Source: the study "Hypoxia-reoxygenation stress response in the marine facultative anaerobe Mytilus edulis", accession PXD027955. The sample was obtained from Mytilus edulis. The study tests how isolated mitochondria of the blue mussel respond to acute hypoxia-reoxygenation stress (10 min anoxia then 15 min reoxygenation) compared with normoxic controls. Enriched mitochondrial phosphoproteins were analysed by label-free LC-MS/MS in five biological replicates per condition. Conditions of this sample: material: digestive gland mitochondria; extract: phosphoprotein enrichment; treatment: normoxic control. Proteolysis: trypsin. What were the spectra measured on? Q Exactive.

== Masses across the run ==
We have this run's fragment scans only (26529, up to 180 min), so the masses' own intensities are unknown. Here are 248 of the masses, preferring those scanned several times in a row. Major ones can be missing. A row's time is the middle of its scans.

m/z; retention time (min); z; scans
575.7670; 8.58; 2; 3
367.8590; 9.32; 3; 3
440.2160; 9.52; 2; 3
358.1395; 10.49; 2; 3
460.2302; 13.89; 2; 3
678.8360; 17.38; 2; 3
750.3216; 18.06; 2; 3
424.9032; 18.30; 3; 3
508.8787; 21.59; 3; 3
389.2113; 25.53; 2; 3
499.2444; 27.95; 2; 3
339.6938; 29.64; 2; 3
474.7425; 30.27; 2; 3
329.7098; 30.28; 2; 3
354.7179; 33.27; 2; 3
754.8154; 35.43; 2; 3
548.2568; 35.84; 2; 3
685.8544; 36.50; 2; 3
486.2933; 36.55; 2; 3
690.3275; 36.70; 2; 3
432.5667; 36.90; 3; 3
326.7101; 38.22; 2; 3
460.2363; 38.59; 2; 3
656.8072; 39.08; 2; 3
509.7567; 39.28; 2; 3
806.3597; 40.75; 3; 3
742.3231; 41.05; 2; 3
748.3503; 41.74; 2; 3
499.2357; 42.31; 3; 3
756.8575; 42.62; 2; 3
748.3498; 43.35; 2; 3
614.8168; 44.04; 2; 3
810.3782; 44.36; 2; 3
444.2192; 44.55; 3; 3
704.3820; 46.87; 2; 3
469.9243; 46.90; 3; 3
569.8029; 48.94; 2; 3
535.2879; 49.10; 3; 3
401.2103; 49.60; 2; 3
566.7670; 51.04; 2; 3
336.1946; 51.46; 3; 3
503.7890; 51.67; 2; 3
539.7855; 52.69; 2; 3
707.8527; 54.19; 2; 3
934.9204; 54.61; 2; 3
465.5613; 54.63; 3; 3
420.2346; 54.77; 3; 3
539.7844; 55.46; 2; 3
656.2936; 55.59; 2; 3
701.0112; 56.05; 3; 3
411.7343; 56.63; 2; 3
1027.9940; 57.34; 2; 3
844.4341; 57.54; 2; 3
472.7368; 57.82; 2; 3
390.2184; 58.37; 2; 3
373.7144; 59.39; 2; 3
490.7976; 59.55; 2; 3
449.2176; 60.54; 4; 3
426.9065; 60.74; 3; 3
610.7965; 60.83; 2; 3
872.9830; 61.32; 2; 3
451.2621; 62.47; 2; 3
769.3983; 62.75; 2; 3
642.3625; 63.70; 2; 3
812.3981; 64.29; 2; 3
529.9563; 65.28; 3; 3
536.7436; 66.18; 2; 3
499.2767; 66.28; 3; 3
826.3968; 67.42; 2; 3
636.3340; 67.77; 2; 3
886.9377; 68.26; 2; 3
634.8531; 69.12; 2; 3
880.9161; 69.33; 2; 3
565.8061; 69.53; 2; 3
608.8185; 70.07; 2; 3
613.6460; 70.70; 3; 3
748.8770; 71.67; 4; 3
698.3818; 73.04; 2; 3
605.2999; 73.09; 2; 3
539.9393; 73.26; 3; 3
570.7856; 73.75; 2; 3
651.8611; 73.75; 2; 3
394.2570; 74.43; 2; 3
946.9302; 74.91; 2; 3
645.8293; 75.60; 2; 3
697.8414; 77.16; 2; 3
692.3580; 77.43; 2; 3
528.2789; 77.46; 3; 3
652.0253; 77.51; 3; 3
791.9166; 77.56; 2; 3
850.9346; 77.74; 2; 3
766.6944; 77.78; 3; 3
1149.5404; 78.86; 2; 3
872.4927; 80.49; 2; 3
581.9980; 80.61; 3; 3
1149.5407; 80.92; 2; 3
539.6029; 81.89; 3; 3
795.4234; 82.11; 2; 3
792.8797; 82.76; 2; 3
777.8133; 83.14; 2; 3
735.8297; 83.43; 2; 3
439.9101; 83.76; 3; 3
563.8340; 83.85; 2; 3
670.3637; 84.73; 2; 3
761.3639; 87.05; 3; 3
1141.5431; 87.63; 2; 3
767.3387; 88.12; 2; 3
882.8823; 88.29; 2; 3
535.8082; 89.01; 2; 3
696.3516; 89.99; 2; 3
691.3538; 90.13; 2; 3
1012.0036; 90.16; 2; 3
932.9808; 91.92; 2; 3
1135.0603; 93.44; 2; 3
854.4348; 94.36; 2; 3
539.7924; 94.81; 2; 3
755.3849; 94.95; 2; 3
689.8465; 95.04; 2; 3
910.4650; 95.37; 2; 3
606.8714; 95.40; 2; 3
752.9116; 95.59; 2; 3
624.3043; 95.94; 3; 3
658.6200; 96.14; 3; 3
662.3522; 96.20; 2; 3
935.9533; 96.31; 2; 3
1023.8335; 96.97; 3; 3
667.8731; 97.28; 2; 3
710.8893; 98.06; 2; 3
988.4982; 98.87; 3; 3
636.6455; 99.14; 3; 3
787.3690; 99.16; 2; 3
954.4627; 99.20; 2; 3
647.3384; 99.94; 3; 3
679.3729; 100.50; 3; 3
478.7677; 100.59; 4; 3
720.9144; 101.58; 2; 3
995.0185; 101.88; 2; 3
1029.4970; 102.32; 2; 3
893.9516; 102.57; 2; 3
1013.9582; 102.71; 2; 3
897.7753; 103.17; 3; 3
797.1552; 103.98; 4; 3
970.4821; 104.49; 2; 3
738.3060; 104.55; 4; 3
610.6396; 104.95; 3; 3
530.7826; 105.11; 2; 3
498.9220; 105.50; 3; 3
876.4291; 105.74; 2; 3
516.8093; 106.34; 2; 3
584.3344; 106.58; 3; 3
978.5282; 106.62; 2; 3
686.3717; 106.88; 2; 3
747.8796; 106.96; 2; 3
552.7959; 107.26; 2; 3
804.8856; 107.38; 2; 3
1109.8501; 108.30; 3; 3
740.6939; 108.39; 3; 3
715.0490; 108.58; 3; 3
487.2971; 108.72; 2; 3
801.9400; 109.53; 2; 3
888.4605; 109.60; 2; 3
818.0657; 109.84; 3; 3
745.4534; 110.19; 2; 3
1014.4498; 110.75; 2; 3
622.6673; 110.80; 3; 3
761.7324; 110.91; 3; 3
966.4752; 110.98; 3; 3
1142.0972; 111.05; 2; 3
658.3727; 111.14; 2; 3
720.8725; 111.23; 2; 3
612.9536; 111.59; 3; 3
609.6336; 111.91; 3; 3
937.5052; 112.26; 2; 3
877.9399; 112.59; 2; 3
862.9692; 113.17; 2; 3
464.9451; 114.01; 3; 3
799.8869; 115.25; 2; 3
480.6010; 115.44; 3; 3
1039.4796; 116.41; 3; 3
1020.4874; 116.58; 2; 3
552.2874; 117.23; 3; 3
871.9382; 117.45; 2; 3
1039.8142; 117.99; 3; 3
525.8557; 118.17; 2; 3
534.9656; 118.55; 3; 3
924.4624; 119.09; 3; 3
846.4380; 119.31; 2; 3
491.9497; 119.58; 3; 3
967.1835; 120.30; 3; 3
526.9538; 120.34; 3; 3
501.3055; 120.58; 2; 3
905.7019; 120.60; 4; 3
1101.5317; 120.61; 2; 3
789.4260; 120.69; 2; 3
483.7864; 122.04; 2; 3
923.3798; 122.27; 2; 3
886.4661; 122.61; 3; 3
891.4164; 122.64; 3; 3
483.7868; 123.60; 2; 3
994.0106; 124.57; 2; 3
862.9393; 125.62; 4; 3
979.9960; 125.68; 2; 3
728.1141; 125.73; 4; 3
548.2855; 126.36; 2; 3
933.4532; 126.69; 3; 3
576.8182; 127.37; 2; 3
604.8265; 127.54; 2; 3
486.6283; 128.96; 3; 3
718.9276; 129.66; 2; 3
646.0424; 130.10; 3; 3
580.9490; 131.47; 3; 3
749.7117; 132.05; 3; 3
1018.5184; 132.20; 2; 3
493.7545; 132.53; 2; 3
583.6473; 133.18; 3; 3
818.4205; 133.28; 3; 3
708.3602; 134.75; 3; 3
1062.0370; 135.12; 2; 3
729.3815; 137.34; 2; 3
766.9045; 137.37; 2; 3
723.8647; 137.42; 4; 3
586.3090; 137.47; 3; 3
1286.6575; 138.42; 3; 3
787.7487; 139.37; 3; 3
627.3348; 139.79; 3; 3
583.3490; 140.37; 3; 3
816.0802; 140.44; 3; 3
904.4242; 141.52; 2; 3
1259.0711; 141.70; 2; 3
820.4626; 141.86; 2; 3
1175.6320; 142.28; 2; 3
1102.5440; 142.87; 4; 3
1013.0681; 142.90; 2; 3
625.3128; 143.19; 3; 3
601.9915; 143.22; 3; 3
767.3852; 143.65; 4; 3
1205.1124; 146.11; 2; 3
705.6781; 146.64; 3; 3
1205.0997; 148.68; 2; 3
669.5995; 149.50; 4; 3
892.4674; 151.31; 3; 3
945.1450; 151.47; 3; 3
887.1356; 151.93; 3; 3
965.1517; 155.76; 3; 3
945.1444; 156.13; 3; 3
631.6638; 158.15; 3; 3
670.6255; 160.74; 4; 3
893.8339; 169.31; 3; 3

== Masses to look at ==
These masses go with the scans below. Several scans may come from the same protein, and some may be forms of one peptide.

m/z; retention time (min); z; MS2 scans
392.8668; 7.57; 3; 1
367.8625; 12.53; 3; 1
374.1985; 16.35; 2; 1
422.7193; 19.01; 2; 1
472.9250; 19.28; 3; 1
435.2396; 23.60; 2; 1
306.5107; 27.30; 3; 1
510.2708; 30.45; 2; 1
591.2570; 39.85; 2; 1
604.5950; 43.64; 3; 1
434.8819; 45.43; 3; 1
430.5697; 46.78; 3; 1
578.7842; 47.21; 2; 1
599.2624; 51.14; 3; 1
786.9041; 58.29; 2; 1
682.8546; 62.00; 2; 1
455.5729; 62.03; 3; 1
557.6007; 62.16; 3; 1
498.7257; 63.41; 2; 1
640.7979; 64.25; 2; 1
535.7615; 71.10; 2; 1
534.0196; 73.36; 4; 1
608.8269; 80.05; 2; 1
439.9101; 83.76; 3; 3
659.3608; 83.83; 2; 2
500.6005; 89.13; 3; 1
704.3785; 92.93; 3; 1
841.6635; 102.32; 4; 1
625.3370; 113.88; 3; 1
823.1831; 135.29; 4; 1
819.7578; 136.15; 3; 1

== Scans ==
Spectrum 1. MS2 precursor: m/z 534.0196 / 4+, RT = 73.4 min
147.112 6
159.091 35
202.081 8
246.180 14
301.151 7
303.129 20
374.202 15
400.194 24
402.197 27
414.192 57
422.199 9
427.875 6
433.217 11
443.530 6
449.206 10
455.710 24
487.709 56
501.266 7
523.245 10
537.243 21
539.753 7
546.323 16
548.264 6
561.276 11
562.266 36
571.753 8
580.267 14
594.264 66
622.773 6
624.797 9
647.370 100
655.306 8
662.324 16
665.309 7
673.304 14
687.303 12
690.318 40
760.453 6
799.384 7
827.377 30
Proposed sequence: RFEQEHM[+15.9949]VNWITSNVVK, 0.99
Identified fragments: y1 +K at 147.112 | y2 +V at 246.180 | y5 +SNV at 546.323 | y6 +T at 647.370 | y7 +I at 760.453 | b3 +RFE at 433.217 | b4 +Q at 561.276 | b5 +E at 690.318 | b6 +H at 827.377 | b6^2 at 414.192 | b7^2 +M[+15.9949] at 487.709 | b8^2 +V at 537.243 | b9^2 +N at 594.264 | b10^2 +W at 687.303 | a5 at 662.324 | a6 at 799.384 | internal-SN at 202.081 | internal-SNV at 301.151 | internal-TSN at 303.129 | internal-VNW at 400.194 | internal-TSNV at 402.197 | Imm-W at 159.091

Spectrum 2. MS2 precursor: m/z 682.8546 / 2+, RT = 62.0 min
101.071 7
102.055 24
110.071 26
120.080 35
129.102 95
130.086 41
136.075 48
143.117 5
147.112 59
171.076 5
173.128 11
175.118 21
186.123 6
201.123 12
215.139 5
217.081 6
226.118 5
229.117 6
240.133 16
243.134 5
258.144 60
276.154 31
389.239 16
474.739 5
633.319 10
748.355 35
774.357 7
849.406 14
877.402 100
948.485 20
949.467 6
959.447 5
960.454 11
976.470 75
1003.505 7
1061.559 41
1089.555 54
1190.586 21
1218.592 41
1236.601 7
Proposed sequence: VTFREDEVLEK, 0.99
Identified fragments: y1 +K at 147.112 | y2 +E at 276.154 | y3 +L at 389.239 | y10^2 at 633.319 | b2 +VT at 201.123 | b6 at 748.355 | b7 +E at 877.402 | b8 +V at 976.470 | b9 +L at 1089.555 | b10 +E at 1218.592 | y1-H2O at 129.102 | y1-NH3 at 130.086 | y2-H2O at 258.144 | b8-NH3 at 959.447 | a2 at 173.128 | a7 at 849.406 | a9 at 1061.559 | internal-LE-CO at 215.139 | internal-EV at 229.117 | internal-LE at 243.134 | Imm-E at 102.055 | Imm-F at 120.080

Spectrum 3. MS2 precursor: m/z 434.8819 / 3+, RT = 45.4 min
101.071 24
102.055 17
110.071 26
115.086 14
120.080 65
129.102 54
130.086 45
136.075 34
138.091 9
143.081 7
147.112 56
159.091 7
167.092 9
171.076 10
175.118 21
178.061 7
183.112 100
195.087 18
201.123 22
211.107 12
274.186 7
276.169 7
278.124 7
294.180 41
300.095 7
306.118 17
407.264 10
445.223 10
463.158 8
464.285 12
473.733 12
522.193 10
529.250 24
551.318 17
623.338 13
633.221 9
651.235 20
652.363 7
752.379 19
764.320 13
Proposed sequence: EVQGHESELFK, 0.99
Identified fragments: y1 +K at 147.112 | y2 +F at 294.180 | y3 +L at 407.264 | y5 +SE at 623.338 | y6 +E at 752.379 | y7^2 +H at 445.223 | y8^2 +G at 473.733 | y1-H2O at 129.102 | y1-NH3 at 130.086 | y2-H2O at 276.169 | y9-NH3^2 at 529.250 | b2-H2O at 211.107 | a1 at 102.055 | a2 at 201.123 | internal-GH-CO at 167.092 | internal-GH at 195.087 | Imm-Q at 101.071 | Imm-H at 110.071 | Imm-F at 120.080

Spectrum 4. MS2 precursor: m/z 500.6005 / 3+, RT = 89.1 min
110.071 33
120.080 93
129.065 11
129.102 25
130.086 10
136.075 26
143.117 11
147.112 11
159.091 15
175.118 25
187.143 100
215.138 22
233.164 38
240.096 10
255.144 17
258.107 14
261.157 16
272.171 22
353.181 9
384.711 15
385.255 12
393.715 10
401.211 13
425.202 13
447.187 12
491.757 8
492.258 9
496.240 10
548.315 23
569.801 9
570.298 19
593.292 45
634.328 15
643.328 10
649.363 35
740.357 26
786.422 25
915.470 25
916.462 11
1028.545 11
Proposed sequence: TLEQLEHTYLPR, 0.99
Identified fragments: y1 +R at 175.118 | y2 +P at 272.171 | y3 +L at 385.255 | y4 +Y at 548.315 | y5 +T at 649.363 | y6 +H at 786.422 | y6^2 at 393.715 | y7 +E at 915.470 | y8 +L at 1028.545 | y10^2 +EQ at 643.328 | b2 +TL at 215.138 | y2-NH3 at 255.144 | y6-H2O^2 at 384.711 | y9-H2O^2 at 569.801 | y9-NH3^2 at 570.298 | y10-H2O^2 at 634.328 | a2 at 187.143 | internal-EQ-H2O at 240.096 | internal-EQ at 258.107 | Imm-H at 110.071 | Imm-Y at 136.075

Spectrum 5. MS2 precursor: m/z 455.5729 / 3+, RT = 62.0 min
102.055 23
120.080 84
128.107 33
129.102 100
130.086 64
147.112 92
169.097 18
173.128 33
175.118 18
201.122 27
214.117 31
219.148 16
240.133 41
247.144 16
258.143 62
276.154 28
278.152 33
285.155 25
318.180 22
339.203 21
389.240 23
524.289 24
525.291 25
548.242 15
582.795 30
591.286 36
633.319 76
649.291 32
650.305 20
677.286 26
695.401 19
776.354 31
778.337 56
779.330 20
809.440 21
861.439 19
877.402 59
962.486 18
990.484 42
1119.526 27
Same neutral mass as scan 2, at another charge and at about the same time. Shared peaks include that scan's b2, b7, y1, y2, y3 and y10^2.
Proposed sequence: VTFREDEVLEK, 0.99
Identified fragments: y1 +K at 147.112 | y2 +E at 276.154 | y3 +L at 389.240 | y9^2 at 582.795 | y10^2 +T at 633.319 | b2 +VT at 201.122 | b7 at 877.402 | y1-H2O at 129.102 | y1-NH3 at 130.086 | y2-H2O at 258.143 | a2 at 173.128 | internal-FRED at 548.242 | Imm-E at 102.055 | Imm-F at 120.080

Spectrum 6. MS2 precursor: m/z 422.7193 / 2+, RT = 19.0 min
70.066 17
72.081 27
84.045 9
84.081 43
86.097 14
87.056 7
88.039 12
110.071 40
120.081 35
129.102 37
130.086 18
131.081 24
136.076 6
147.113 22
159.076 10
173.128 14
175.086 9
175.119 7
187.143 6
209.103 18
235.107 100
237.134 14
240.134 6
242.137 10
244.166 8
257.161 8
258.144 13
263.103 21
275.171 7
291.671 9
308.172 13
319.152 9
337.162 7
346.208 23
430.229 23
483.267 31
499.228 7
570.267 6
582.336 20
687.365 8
Proposed sequence: DFVHAQK, 0.99
Identified fragments: y1 +K at 147.113 | y2 +Q at 275.171 | y3 +A at 346.208 | y4 +H at 483.267 | y4^2 at 242.137 | y5 +V at 582.336 | y5^2 at 291.671 | b2 +DF at 263.103 | b4 +VH at 499.228 | b5 +A at 570.267 | y1-H2O at 129.102 | y1-NH3 at 130.086 | y2-H2O at 257.161 | y2-NH3 at 258.144 | a1 at 88.039 | a2 at 235.107 | internal-HA at 209.103 | internal-VH at 237.134 | internal-VHA at 308.172 | internal-HAQ at 337.162 | Imm-V at 72.081 | Imm-Q-NH3 at 84.045 | Imm-K-NH3 at 84.081 | Imm-H at 110.071 | Imm-F at 120.081

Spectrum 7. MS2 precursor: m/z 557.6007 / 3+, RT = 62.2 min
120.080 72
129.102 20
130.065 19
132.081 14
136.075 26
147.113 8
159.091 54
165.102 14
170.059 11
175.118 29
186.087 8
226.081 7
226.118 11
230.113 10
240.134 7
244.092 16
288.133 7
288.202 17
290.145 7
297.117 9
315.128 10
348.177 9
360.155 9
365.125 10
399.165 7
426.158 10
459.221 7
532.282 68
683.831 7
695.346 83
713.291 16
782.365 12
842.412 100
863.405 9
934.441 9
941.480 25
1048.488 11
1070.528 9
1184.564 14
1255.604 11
Proposed sequence: WTQANEVFYGK[+57.0215]DR, 0.75; or another sequence or form, 0.25
Identified fragments: y1 +R at 175.118 | y2 +D at 290.145 | y4 +GK[+57.0215] at 532.282 | y5 +Y at 695.346 | y5^2 at 348.177 | y6 +F at 842.412 | y7 +V at 941.480 | y8 +E at 1070.528 | y9 +N at 1184.564 | y10 +A at 1255.604 | b2 +WT at 288.133 | b3-NH3 at 399.165 | b6-NH3 at 713.291 | internal-AN at 186.087 | internal-NE-H2O at 226.081 | internal-TQ at 230.113 | internal-NE at 244.092 | internal-ANE-H2O at 297.117 | internal-ANE at 315.128 | Imm-F at 120.080 | Imm-Y at 136.075 | Imm-W at 159.091

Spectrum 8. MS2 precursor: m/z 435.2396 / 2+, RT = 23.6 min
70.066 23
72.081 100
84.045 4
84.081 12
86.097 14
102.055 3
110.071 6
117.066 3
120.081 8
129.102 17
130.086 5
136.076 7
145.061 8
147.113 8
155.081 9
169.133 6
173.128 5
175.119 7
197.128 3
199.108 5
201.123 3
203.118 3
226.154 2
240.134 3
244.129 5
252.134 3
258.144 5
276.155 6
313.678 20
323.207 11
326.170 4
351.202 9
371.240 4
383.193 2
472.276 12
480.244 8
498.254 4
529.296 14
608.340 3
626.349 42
Proposed sequence: SGVPGPVEK, 0.99
Identified fragments: y1 +K at 147.113 | y2 +E at 276.155 | y4 +PV at 472.276 | y5 +G at 529.296 | y6 +P at 626.349 | y6^2 at 313.678 | b2 +SG at 145.061 | b3 +V at 244.129 | y1-H2O at 129.102 | y1-NH3 at 130.086 | y2-H2O at 258.144 | y6-H2O at 608.340 | a2 at 117.066 | internal-PG at 155.081 | internal-VP-CO at 169.133 | internal-VP at 197.128 | internal-PGP at 252.134 | internal-PVE at 326.170 | internal-VPGP at 351.202 | internal-GPVE at 383.193 | internal-PGPVE at 480.244 | Imm-P at 70.066 | Imm-V at 72.081 | Imm-E-H2O at 84.045 | Imm-K-NH3 at 84.081 | Imm-E at 102.055

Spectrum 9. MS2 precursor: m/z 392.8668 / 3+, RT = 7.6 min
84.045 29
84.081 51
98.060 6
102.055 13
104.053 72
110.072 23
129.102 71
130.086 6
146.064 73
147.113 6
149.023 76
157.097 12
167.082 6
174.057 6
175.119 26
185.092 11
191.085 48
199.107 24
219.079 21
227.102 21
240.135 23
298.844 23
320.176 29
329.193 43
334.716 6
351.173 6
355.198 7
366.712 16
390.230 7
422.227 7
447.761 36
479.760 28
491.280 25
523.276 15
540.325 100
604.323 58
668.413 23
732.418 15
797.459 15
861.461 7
Proposed sequence: MSPEKPK[+57.0215]M[+15.9949]R, 0.70; or another sequence or form, 0.30
Identified fragments: y1 +R at 175.119 | y4 +PK[+57.0215]M[+15.9949] at 604.323 | y5 +K at 732.418 | y5^2 at 366.712 | y6 +E at 861.461 | y7^2 +P at 479.760 | y7^3 at 320.176 | y8^2 +S at 523.276 | b2 +MS at 219.079 | y4-CH4SO at 540.325 | y5-CH4SO^2 at 334.716 | y6-CH4SO at 797.459 | y6-H2O^2 at 422.227 | y7-CH4SO^2 at 447.761 | y8-CH4SO^2 at 491.280 | a2 at 191.085 | internal-PEK at 355.198 | Imm-E-H2O at 84.045 | Imm-K-NH3 at 84.081 | Imm-E at 102.055 | Imm-M at 104.053

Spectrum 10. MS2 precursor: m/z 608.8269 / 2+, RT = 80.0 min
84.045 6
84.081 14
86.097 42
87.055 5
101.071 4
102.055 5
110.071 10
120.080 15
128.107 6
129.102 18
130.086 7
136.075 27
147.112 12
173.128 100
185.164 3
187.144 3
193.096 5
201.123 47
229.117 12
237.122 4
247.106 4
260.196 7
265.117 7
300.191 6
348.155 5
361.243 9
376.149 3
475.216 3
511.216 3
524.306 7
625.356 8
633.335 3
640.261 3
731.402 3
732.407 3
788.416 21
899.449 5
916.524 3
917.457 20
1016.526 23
Proposed sequence: SIVEYTYTLK, 0.99
Identified fragments: y1 +K at 147.112 | y2 +L at 260.196 | y3 +T at 361.243 | y4 +Y at 524.306 | y5 +T at 625.356 | y6 +Y at 788.416 | y7 +E at 917.457 | y8 +V at 1016.526 | b2 +SI at 201.123 | b3 +V at 300.191 | y1-H2O at 129.102 | y1-NH3 at 130.086 | y7-H2O at 899.449 | a2 at 173.128 | internal-VE at 229.117 | internal-YT-CO at 237.122 | internal-YT-H2O at 247.106 | internal-YT at 265.117 | Imm-E-H2O at 84.045 | Imm-K-NH3 at 84.081 | Imm-L/I at 86.097 | Imm-E at 102.055 | Imm-Y at 136.075

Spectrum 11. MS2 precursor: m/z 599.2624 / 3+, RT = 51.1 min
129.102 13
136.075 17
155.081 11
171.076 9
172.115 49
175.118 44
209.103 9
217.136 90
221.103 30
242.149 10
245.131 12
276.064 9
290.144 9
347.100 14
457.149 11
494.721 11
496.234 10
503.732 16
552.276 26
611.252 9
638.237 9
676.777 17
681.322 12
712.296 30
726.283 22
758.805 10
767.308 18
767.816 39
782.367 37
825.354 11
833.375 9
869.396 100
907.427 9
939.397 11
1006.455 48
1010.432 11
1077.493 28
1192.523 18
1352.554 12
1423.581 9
Proposed sequence: MLQAC[+57.0215]DAHSTEYVDR, 0.99
Identified fragments: y1 +R at 175.118 | y2 +D at 290.144 | y4 +YV at 552.276 | y5 +E at 681.322 | y6 +T at 782.367 | y7 +S at 869.396 | y8 +H at 1006.455 | y8^2 at 503.732 | y9 +A at 1077.493 | y10 +D at 1192.523 | y11 +C[+57.0215] at 1352.554 | y11^2 at 676.777 | y12 +A at 1423.581 | y12^2 at 712.296 | b2 +ML at 245.131 | y8-H2O^2 at 494.721 | y13-NH3^2 at 767.816 | a2 at 217.136 | internal-AH at 209.103 | internal-LQ at 242.149 | internal-C[+57.0215]D at 276.064 | internal-AC[+57.0215]D at 347.100 | Imm-Y at 136.075

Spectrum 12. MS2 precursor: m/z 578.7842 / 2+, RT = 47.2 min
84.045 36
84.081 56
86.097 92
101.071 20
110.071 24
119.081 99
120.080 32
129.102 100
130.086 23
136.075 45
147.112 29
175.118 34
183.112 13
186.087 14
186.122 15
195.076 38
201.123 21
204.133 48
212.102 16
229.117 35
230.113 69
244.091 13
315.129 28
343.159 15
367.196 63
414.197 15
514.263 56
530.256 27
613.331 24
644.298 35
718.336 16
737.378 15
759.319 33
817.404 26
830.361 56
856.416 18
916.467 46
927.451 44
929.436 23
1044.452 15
Proposed sequence: TQANEVFYGK, 0.99
Identified fragments: y1 +K at 147.112 | y2 +G at 204.133 | y3 +Y at 367.196 | y4 +F at 514.263 | y5 +V at 613.331 | y7 +NE at 856.416 | y8 +A at 927.451 | b2 +TQ at 230.113 | y1-H2O at 129.102 | y1-NH3 at 130.086 | y2-H2O at 186.122 | b2-H2O at 212.102 | internal-ANE at 315.129 | internal-NEV at 343.159 | internal-ANEV at 414.197 | Imm-E-H2O at 84.045 | Imm-K-NH3 at 84.081 | Imm-Q at 101.071 | Imm-F at 120.080 | Imm-Y at 136.075

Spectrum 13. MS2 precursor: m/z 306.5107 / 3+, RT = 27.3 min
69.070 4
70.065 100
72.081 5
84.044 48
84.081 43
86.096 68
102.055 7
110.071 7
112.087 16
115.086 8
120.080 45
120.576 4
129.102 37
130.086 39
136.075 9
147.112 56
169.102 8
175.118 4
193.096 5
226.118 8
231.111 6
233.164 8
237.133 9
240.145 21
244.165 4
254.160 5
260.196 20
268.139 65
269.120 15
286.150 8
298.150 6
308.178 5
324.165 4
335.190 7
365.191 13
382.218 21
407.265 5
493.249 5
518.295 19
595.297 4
Proposed sequence: ERPQFIK, 0.95
Identified fragments: y1 +K at 147.112 | y2 +I at 260.196 | y3 +F at 407.265 | b2 +ER at 286.150 | y1-H2O at 129.102 | y1-NH3 at 130.086 | y4-NH3 at 518.295 | y5-NH3^2 at 308.178 | b2-H2O at 268.139 | b2-NH3 at 269.120 | b3-H2O at 365.191 | b4-H2O at 493.249 | a1 at 102.055 | internal-PQ at 226.118 | internal-RP at 254.160 | internal-RPQ at 382.218 | Imm-P at 70.065 | Imm-E-H2O at 84.044 | Imm-K-NH3 at 84.081 | Imm-L/I at 86.096 | Imm-R-NH3 at 112.087 | Imm-F at 120.080

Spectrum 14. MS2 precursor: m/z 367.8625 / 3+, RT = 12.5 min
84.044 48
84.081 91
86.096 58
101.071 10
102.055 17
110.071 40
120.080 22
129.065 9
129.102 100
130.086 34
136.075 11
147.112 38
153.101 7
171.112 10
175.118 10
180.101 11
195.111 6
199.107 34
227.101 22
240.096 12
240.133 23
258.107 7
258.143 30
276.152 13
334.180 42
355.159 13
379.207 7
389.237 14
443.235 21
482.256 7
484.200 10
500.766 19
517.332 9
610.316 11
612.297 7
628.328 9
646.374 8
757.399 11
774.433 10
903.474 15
Proposed sequence: TPEQEKIEK, 0.99
Identified fragments: y1 +K at 147.112 | y2 +E at 276.152 | y3 +I at 389.237 | y4 +K at 517.332 | y5 +E at 646.374 | y6 +Q at 774.433 | y7 +E at 903.474 | y8^2 +P at 500.766 | y8^3 at 334.180 | b2 +TP at 199.107 | y1-H2O at 129.102 | y1-NH3 at 130.086 | y2-H2O at 258.143 | y6-NH3 at 757.399 | y6-NH3^2 at 379.207 | y7-H2O^2 at 443.235 | a2 at 171.112 | internal-PEQ at 355.159 | internal-PEQE at 484.200 | internal-PEQEK at 612.297 | Imm-E-H2O at 84.044 | Imm-K-NH3 at 84.081 | Imm-L/I at 86.096 | Imm-Q at 101.071 | Imm-E at 102.055

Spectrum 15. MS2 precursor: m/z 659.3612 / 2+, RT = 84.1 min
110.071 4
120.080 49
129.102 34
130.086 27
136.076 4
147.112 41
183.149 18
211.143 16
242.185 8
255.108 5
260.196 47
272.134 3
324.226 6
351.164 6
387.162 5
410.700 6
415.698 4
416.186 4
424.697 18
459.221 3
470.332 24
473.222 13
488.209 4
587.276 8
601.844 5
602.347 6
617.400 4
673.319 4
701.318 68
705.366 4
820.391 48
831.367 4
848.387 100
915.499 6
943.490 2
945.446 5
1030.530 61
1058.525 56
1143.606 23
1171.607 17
Proposed sequence: DRDTVNFPILK, 0.99
Identified fragments: y1 +K at 147.112 | y2 +L at 260.196 | y4 +PI at 470.332 | y5 +F at 617.400 | y10^2 at 601.844 | b2 +DR at 272.134 | b3 +D at 387.162 | b4 +T at 488.209 | b5 +V at 587.276 | b6 +N at 701.318 | b6^2 at 351.164 | b7 +F at 848.387 | b7^2 at 424.697 | b8 +P at 945.446 | b8^2 at 473.222 | b9 +I at 1058.525 | b10 +L at 1171.607 | y1-H2O at 129.102 | y1-NH3 at 130.086 | y2-H2O at 242.185 | b2-NH3 at 255.108 | b7-NH3 at 831.367 | b7-NH3^2 at 416.186 | a7 at 820.391 | a9 at 1030.530 | a10 at 1143.606 | internal-PI-CO at 183.149 | internal-PI at 211.143 | internal-PIL at 324.226 | Imm-F at 120.080 | y10^2+i at 602.347

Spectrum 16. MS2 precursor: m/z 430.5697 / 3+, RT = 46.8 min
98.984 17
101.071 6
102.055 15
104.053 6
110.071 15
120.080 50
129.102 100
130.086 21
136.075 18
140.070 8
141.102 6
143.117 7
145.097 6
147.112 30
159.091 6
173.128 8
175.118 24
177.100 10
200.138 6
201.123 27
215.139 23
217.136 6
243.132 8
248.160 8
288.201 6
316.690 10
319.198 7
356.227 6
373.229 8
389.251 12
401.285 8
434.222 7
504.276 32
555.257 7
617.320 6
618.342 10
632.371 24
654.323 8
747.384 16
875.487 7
Proposed sequence: LETAKEALDATK, 0.99
Identified fragments: y1 +K at 147.112 | y2 +T at 248.160 | y3 +A at 319.198 | y4 +D at 434.222 | y6 +AL at 618.342 | y7 +E at 747.384 | y8 +K at 875.487 | b2 +LE at 243.132 | y1-H2O at 129.102 | y1-NH3 at 130.086 | a2 at 215.139 | Imm-E at 102.055

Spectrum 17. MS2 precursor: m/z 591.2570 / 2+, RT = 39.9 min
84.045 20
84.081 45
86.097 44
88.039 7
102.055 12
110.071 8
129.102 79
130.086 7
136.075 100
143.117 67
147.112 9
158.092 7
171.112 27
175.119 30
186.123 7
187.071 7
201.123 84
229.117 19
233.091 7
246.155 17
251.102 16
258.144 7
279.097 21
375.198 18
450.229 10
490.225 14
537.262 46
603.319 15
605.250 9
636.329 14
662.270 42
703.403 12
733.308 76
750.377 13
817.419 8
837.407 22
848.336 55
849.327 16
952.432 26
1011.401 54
Proposed sequence: AVYDAGDDEAR, 0.99
Identified fragments: y1 +R at 175.119 | y2 +A at 246.155 | y3 +E at 375.198 | y4 +D at 490.225 | y5 +D at 605.250 | y6 +G at 662.270 | y7 +A at 733.308 | y8 +D at 848.336 | y9 +Y at 1011.401 | b2 +AV at 171.112 | y1-NH3 at 158.092 | a2 at 143.117 | internal-DA at 187.071 | internal-YD-CO at 251.102 | internal-YD at 279.097 | Imm-E-H2O at 84.045 | Imm-D at 88.039 | Imm-E at 102.055 | Imm-Y at 136.075

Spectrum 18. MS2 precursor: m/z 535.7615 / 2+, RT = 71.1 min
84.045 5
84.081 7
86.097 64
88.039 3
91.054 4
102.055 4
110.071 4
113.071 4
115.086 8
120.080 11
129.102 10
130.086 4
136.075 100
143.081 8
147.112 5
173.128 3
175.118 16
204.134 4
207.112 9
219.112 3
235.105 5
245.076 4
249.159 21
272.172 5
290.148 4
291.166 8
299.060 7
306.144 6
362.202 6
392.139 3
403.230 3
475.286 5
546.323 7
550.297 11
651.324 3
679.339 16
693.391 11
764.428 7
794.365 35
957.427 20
Proposed sequence: IYDEFVER, 0.99
Identified fragments: y1 +R at 175.118 | y3 +VE at 403.230 | y4 +F at 550.297 | y5 +E at 679.339 | y6 +D at 794.365 | y7 +Y at 957.427 | a2 at 249.159 | internal-DE at 245.076 | Imm-E-H2O at 84.045 | Imm-L/I at 86.097 | Imm-D at 88.039 | Imm-E at 102.055 | Imm-F at 120.080 | Imm-Y at 136.075

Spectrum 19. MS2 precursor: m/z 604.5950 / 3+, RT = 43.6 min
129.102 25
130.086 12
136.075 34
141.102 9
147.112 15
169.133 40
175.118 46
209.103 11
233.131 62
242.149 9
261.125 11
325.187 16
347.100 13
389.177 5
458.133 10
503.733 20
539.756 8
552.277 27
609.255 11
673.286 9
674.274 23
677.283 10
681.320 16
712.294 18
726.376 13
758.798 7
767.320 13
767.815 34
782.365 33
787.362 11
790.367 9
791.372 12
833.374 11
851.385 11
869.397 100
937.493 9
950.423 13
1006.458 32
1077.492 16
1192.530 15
Relative to scan 11, the neutral mass is about 16.00 Da heavier. Shared peaks include scan 11's y4, y5, y6, y7, y8, y8^2, y9 and y10. Moved by the same mass: that scan's b2 to 261.125.
Proposed sequence: M[+15.9949]LQAC[+57.0215]DAHSTEYVDR, 0.99
Identified fragments: y1 +R at 175.118 | y4 +YVD at 552.277 | y5 +E at 681.320 | y6 +T at 782.365 | y7 +S at 869.397 | y8 +H at 1006.458 | y8^2 at 503.733 | y9 +A at 1077.492 | y10 +D at 1192.530 | b2 +M[+15.9949]L at 261.125 | y7-H2O at 851.385 | y13-H2O^2 at 767.320 | y13-NH3^2 at 767.815 | b3-CH4SO at 325.187 | a2 at 233.131 | internal-AH at 209.103 | internal-LQ at 242.149 | internal-AC[+57.0215]D at 347.100 | Imm-Y at 136.075

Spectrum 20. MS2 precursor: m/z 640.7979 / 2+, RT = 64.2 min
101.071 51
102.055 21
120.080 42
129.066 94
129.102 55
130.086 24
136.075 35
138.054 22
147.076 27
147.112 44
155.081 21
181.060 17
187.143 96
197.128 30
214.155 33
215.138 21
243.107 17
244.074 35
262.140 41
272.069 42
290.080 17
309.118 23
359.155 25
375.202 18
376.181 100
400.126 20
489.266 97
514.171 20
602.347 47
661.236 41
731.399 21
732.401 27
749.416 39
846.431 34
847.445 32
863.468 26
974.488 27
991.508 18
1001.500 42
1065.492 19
Proposed sequence: EC[+57.0215]QNFIINDK, 0.99
Identified fragments: y1 +K at 147.112 | y2 +D at 262.140 | y3 +N at 376.181 | y4 +I at 489.266 | y5 +I at 602.347 | y6 +F at 749.416 | y7 +N at 863.468 | y8 +Q at 991.508 | b2 +EC[+57.0215] at 290.080 | y1-H2O at 129.102 | y1-NH3 at 130.086 | y3-NH3 at 359.155 | y6-H2O at 731.399 | y6-NH3 at 732.401 | y7-NH3 at 846.431 | y8-NH3 at 974.488 | b2-H2O at 272.069 | b3-H2O at 400.126 | b4-H2O at 514.171 | b5-H2O at 661.236 | a1 at 102.055 | internal-QN at 243.107 | internal-NFI at 375.202 | Imm-Q at 101.071 | Imm-F at 120.080

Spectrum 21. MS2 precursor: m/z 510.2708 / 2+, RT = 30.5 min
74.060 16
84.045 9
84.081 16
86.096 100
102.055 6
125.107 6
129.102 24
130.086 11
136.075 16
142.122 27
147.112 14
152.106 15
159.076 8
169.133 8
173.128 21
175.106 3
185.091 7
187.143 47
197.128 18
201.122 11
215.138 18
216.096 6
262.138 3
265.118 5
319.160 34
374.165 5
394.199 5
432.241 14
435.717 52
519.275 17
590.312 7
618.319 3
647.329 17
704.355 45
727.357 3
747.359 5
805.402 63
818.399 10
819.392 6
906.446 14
Proposed sequence: LTTGGASIGDK, 0.99
Identified fragments: y1 +K at 147.112 | y2 +D at 262.138 | y3 +G at 319.160 | y4 +I at 432.241 | y5 +S at 519.275 | y6 +A at 590.312 | y7 +G at 647.329 | y8 +G at 704.355 | y9 +T at 805.402 | y10 +T at 906.446 | b2 +LT at 215.138 | y1-H2O at 129.102 | y1-NH3 at 130.086 | y9-H2O^2 at 394.199 | b2-H2O at 197.128 | a2 at 187.143 | internal-TG at 159.076 | internal-SI-CO at 173.128 | internal-SI at 201.122 | internal-TGG at 216.096 | Imm-T at 74.060 | Imm-K-NH3 at 84.081 | Imm-L/I at 86.096

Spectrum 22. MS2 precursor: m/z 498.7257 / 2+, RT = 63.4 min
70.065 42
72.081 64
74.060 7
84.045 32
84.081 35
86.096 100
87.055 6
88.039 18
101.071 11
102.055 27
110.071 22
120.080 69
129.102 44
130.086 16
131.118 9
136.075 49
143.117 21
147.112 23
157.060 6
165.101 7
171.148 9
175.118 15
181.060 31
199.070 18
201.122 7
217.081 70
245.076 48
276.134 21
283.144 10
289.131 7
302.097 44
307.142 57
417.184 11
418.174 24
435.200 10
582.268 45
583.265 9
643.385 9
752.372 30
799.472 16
Proposed sequence: DEGIFQC[+57.0215]K, 0.99
Identified fragments: y1 +K at 147.112 | y2 +C[+57.0215] at 307.142 | y3 +Q at 435.200 | y4 +F at 582.268 | y6 +GI at 752.372 | b2 +DE at 245.076 | b3 +G at 302.097 | y1-H2O at 129.102 | y1-NH3 at 130.086 | y2-H2O at 289.131 | y3-NH3 at 418.174 | a1 at 88.039 | a2 at 217.081 | internal-FQ at 276.134 | Imm-E-H2O at 84.045 | Imm-K-NH3 at 84.081 | Imm-L/I at 86.096 | Imm-Q at 101.071 | Imm-E at 102.055 | Imm-F at 120.080

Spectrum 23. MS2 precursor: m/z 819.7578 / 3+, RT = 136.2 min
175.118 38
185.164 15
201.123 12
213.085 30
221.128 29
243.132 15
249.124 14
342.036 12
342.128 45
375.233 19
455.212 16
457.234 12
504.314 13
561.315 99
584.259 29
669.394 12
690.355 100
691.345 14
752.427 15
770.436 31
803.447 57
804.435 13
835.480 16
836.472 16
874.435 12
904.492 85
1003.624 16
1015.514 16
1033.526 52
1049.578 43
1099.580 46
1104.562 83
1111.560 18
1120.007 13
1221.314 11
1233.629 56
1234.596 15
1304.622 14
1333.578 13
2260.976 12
Proposed sequence: LVSQQLTPDELEAETLEWSIR, 0.99
Identified fragments: y1 +R at 175.118 | y3 +SI at 375.233 | y4 +W at 561.315 | y5 +E at 690.355 | y6 +L at 803.447 | y7 +T at 904.492 | y8 +E at 1033.526 | y9 +A at 1104.562 | y10 +E at 1233.629 | y17^2 at 1015.514 | b6 at 669.394 | b7 +T at 770.436 | b10 +PDE at 1111.560 | b7-H2O at 752.427 | a2 at 185.164 | internal-SI at 201.123 | internal-PD at 213.085 | internal-EL at 243.132 | internal-PDE at 342.128 | internal-PDEL at 455.212 | internal-PDELE at 584.259

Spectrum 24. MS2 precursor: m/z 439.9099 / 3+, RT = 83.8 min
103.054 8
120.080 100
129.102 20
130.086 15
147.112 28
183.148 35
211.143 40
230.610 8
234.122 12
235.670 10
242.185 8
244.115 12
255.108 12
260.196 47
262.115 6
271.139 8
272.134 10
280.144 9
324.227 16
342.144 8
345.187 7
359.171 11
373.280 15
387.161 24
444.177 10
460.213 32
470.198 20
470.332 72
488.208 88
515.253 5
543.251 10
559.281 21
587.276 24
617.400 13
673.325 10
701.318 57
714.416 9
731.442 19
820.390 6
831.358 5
Same neutral mass as scan 15, at another charge and at about the same time. The peaks in common include that scan's b3, b4, b5, b6, y1, y2, y4 and y5.
Proposed sequence: DRDTVNFPILK, 0.99
Identified fragments: y1 +K at 147.112 | y2 +L at 260.196 | y3 +I at 373.280 | y4 +P at 470.332 | y4^2 at 235.670 | y5 +F at 617.400 | y6 +N at 731.442 | b2 +DR at 272.134 | b3 +D at 387.161 | b4 +T at 488.208 | b5 +V at 587.276 | b6 +N at 701.318 | y1-H2O at 129.102 | y1-NH3 at 130.086 | y2-H2O at 242.185 | y6-NH3 at 714.416 | b2-NH3 at 255.108 | b4-H2O at 470.198 | b7-NH3 at 831.358 | a4 at 460.213 | a5 at 559.281 | a6 at 673.325 | internal-PI-CO at 183.148 | internal-PI at 211.143 | internal-NF-CO at 234.122 | internal-NF at 262.115 | internal-PIL at 324.227 | internal-NFP at 359.171 | Imm-F at 120.080

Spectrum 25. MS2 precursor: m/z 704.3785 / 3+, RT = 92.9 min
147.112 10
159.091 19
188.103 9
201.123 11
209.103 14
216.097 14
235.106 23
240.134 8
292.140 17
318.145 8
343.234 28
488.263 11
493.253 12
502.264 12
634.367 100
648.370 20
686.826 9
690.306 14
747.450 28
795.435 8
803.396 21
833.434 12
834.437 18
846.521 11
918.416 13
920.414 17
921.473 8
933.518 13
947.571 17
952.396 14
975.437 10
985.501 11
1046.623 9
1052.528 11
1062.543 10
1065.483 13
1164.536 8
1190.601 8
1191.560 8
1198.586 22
Proposed sequence: DFPYGKDEIVTVIPGHPVK, 0.90
Identified fragments: y1 +K at 147.112 | y3 +PV at 343.234 | y6 +PGH at 634.367 | y7 +I at 747.450 | y8 +V at 846.521 | y9 +T at 947.571 | y10 +V at 1046.623 | b8 at 952.396 | b9 +I at 1065.483 | b10 +V at 1164.536 | a2 at 235.106 | internal-VT at 201.123 | internal-PGH at 292.140 | internal-PYG at 318.145 | internal-PGHPV at 488.263 | internal-PYGKDE at 690.306

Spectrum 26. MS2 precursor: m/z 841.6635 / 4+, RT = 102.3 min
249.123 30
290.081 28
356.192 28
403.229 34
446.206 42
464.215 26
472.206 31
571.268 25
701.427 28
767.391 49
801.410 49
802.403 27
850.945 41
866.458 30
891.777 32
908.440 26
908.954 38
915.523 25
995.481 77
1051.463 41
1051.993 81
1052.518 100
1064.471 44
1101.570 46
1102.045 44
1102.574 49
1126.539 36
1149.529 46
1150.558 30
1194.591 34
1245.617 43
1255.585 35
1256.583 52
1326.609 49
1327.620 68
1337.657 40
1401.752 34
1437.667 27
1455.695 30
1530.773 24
Proposed sequence: TFQSINPSTGEVIC[+71.0371]DVAEGDKADVDKAVNAAK, 0.40; or another sequence or form, 0.60
Identified fragments: y4 at 403.229 | y7 +KAV at 701.427 | y9 +VD at 915.523 | y15 at 1530.773 | y16^2 +A at 801.410 | y17^2 +V at 850.945 | y19^2 +C[+71.0371]D at 995.481 | y23^2 at 1194.591 | y26^3 +PST at 891.777 | b2 +TF at 249.123 | b4 +QS at 464.215 | b4-H2O at 446.206 | internal-AVNA at 356.192 | internal-PSTGE at 472.206 | internal-PSTGEV at 571.268

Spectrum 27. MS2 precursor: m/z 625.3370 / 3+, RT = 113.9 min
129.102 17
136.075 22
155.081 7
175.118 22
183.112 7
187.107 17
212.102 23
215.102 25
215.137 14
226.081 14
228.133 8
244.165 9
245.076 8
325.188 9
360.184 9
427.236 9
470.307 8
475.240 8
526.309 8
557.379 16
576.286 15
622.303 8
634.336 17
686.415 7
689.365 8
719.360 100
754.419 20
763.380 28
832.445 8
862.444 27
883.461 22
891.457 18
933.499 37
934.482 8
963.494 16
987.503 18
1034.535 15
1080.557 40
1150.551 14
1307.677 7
Proposed sequence: RGNVVIDEVTTITNWR at M+1, 0.99
Identified fragments: y1 +R at 175.118 | y3 +NW at 475.240 | y4 +T at 576.286 | y5 +I at 689.365 | y7 +TT at 891.457 | b4 at 427.236 | b5 +V at 526.309 | b7 +ID at 754.419 | b8 +E at 883.461

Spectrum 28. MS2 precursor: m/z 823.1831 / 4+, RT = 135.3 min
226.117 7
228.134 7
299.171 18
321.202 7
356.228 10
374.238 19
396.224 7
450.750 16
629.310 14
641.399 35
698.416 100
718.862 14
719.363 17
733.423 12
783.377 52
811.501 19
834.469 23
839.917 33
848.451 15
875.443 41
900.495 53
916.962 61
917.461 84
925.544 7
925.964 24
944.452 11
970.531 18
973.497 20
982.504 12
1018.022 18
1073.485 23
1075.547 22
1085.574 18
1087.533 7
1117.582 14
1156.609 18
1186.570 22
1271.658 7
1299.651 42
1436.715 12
Proposed sequence: STDRNEQIELLHELATIADTNNLGPAVQVK, 0.99
Identified fragments: y3 +QVK at 374.238 | y6 +PAV at 641.399 | y6^2 at 321.202 | y7 +G at 698.416 | y8 +L at 811.501 | y9 +N at 925.544 | b8 at 944.452 | b9 +E at 1073.485 | b10 +L at 1186.570 | b11 +L at 1299.651 | b12 +H at 1436.715 | b12^2 at 718.862 | b13^2 +E at 783.377 | b14^2 +L at 839.917 | b15^2 +A at 875.443 | b16^2 +T at 925.964 | b17^2 +I at 982.504 | b18^2 +A at 1018.022 | b19^2 +D at 1075.547 | y3-H2O at 356.228 | b16-H2O^2 at 916.962 | b16-NH3^2 at 917.461 | b17-H2O^2 at 973.497 | a11 at 1271.658 | internal-GPA at 226.117 | internal-NL at 228.134 | internal-AVQ at 299.171 | internal-PAVQ at 396.224 | b12^2+i at 719.363

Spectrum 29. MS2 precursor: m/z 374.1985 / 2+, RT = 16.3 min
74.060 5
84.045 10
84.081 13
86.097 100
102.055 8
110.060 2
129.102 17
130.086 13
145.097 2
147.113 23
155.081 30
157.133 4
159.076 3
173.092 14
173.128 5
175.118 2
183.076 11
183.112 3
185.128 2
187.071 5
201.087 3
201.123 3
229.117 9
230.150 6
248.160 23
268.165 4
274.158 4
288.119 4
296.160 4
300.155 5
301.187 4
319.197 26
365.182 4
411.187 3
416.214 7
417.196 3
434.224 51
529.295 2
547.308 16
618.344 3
Compared with scan 16, this peptide measures about 542.30 Da lighter. The peaks in common include scan 16's y1, y2, y3, y4 and y6.
Proposed sequence: EALDATK, 0.99
Identified fragments: y1 +K at 147.113 | y2 +T at 248.160 | y3 +A at 319.197 | y4 +D at 434.224 | y5 +L at 547.308 | y5^2 at 274.158 | y6 +A at 618.344 | b2 +EA at 201.087 | y1-H2O at 129.102 | y1-NH3 at 130.086 | y2-H2O at 230.150 | y3-H2O at 301.187 | y4-H2O at 416.214 | y4-NH3 at 417.196 | y5-H2O at 529.295 | b2-H2O at 183.076 | b3-H2O at 296.160 | b4-H2O at 411.187 | a1 at 102.055 | a2 at 173.092 | internal-AL-CO at 157.133 | internal-DA-CO at 159.076 | internal-AL at 185.128 | internal-DA at 187.071 | internal-LD-CO at 201.123 | internal-LD at 229.117 | internal-DAT at 288.119 | internal-ALD at 300.155 | Imm-T at 74.060 | Imm-E-H2O at 84.045 | Imm-K-NH3 at 84.081 | Imm-L/I at 86.097

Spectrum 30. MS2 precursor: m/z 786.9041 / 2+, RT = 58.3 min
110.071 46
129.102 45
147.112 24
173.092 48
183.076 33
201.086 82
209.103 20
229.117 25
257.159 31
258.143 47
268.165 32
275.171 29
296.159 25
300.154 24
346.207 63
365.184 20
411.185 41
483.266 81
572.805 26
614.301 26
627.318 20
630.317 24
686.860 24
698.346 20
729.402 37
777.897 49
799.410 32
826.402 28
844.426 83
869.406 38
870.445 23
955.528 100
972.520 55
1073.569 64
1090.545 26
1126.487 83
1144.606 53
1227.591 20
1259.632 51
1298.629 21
Compared with scan 6, this peptide measures about 728.37 Da heavier. Shared peaks include scan 6's y1, y2, y3 and y4. Shifted by that mass: scan 6's b4 to 1227.591 (b11 here), b5 to 1298.629 (b12 here).
Proposed sequence: EALDATKDFVHAQK, 0.99
Identified fragments: y1 +K at 147.112 | y2 +Q at 275.171 | y3 +A at 346.207 | y4 +H at 483.266 | y6 +FV at 729.402 | y7 +D at 844.426 | y8 +K at 972.520 | y9 +T at 1073.569 | y10 +A at 1144.606 | y10^2 at 572.805 | y11 +D at 1259.632 | y11^2 at 630.317 | y12^2 +L at 686.860 | b2 +EA at 201.086 | b10 at 1090.545 | b11 +H at 1227.591 | b11^2 at 614.301 | b12 +A at 1298.629 | y1-H2O at 129.102 | y2-H2O at 257.159 | y2-NH3 at 258.143 | b2-H2O at 183.076 | b3-H2O at 296.159 | b4-H2O at 411.185 | a2 at 173.092 | p-H2O^2 at 777.897 | internal-HA at 209.103 | internal-LD at 229.117 | internal-ALD at 300.154 | Imm-H at 110.071

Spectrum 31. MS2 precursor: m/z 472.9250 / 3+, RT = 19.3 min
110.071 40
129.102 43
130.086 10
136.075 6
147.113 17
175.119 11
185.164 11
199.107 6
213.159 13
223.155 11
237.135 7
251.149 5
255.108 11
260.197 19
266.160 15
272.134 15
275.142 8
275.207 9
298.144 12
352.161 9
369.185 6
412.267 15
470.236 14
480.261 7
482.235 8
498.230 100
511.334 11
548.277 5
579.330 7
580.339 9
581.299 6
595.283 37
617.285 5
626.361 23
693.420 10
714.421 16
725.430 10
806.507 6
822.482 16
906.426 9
Proposed sequence: DRPEPPVDVHKK, 0.99
Identified fragments: y1 +K at 147.113 | y2 +K at 275.207 | y3 +H at 412.267 | y4 +V at 511.334 | y5 +D at 626.361 | y6 +V at 725.430 | y7 +P at 822.482 | b2 +DR at 272.134 | b3 +P at 369.185 | b4 +E at 498.230 | b5 +P at 595.283 | b5^2 at 298.144 | b8 +PVD at 906.426 | y1-H2O at 129.102 | y1-NH3 at 130.086 | b2-NH3 at 255.108 | b3-NH3 at 352.161 | a4 at 470.236 | internal-VH at 237.135 | internal-HK at 266.160 | Imm-H at 110.071

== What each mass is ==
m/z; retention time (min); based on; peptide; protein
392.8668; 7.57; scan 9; MSPEKPK[+57.0215]M[+15.9949]R (uncertain); ATP synthase subunit b (A0A8S3S1F7), if the peptide is right
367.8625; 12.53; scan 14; TPEQEKIEK; Eukaryotic translation initiation factor 3 subunit C (A0A8S3UG68)
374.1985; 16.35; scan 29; EALDATK; ATP synthase subunit b (A0A8S3S1F7)
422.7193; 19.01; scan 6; DFVHAQK; ATP synthase subunit b (A0A8S3S1F7)
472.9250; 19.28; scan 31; DRPEPPVDVHKK; NRCAM (A0A8S3Q1P9)
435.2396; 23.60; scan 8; SGVPGPVEK; NRCAM (A0A8S3Q1P9)
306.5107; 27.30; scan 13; ERPQFIK; NRCAM (A0A8S3Q1P9)
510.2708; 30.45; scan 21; LTTGGASIGDK; aldehyde dehydrogenase (NAD(+)) (A0A8S3T4E0)
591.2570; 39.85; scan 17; AVYDAGDDEAR; hydroxyacid-oxoacid transhydrogenase (A0A8S3U136)
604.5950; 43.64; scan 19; M[+15.9949]LQAC[+57.0215]DAHSTEYVDR; Eukaryotic translation initiation factor 3 subunit C (A0A8S3UG68)
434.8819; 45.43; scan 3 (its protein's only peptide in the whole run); EVQGHESELFK; GSN (A0A8S3SFA1) (rests on one peptide)
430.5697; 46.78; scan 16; LETAKEALDATK; ATP synthase subunit b (A0A8S3S1F7)
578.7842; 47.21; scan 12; TQANEVFYGK; ATP synthase subunit b (A0A8S3S1F7)
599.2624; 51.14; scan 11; MLQAC[+57.0215]DAHSTEYVDR; Eukaryotic translation initiation factor 3 subunit C (A0A8S3UG68)
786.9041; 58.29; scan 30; EALDATKDFVHAQK; ATP synthase subunit b (A0A8S3S1F7)
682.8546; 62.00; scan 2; VTFREDEVLEK; NRCAM (A0A8S3Q1P9)
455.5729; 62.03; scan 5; VTFREDEVLEK; NRCAM (A0A8S3Q1P9)
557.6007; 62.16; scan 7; WTQANEVFYGK[+57.0215]DR (uncertain); ATP synthase subunit b (A0A8S3S1F7), if the peptide is right
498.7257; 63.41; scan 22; DEGIFQC[+57.0215]K; NRCAM (A0A8S3Q1P9)
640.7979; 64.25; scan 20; EC[+57.0215]QNFIINDK; Eukaryotic translation initiation factor 3 subunit C (A0A8S3UG68)
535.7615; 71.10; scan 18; IYDEFVER; aldehyde dehydrogenase (NAD(+)) (A0A8S3T4E0)
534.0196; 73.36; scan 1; RFEQEHM[+15.9949]VNWITSNVVK; ATP synthase subunit b (A0A8S3S1F7)
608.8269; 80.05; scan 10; SIVEYTYTLK; NRCAM (A0A8S3Q1P9)
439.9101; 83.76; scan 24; DRDTVNFPILK; ATP synthase subunit b (A0A8S3S1F7)
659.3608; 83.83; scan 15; DRDTVNFPILK; ATP synthase subunit b (A0A8S3S1F7)
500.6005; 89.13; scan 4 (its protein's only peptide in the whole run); TLEQLEHTYLPR; EXOC6 (A0A8S3PUD8) (rests on one peptide)
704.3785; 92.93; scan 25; DFPYGKDEIVTVIPGHPVK; NRCAM (A0A8S3Q1P9)
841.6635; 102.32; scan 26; TFQSINPSTGEVIC[+71.0371]DVAEGDKADVDKAVNAAK (only a guess); aldehyde dehydrogenase (NAD(+)) (A0A8S3T4E0), if the peptide is right
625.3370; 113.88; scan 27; RGNVVIDEVTTITNWR at M+1; NRCAM (A0A8S3Q1P9)
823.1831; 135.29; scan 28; STDRNEQIELLHELATIADTNNLGPAVQVK; Eukaryotic translation initiation factor 3 subunit C (A0A8S3UG68)
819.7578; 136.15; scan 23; LVSQQLTPDELEAETLEWSIR; PPM1E (A0A8S3T1Q7)

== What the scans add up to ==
- Scans 1, 6, 12, 15, 16, 24, 29 and 30: 7 peptides of ATP synthase subunit b (MEDL_26226, A0A8S3S1F7). These scans cover residues 59-79, 187-205 and 243-259 of its 288 residues. Scans 7 and 9 may belong here too.
- Scans 2, 5, 8, 10, 13, 22, 25, 27 and 31: 8 peptides of NRCAM (MEDL_4160, A0A8S3Q1P9). These scans cover residues 99-106, 128-146, 429-435, 615-626, 758-773, 871-881, 894-903 and 936-944 of its 1204 residues.
- Scans 11, 14, 19, 20 and 28: 4 peptides of Eukaryotic translation initiation factor 3 subunit C (MEDL_54866, A0A8S3UG68). These scans cover residues 299-328, 433-447, 618-626 and 710-719 of its 914 residues.
- Scans 18 and 21: 2 peptides of aldehyde dehydrogenase (NAD(+)) (MEDL_37064, A0A8S3T4E0). These scans cover residues 334-341 and 387-397 of its 520 residues. Scan 26 may belong here too.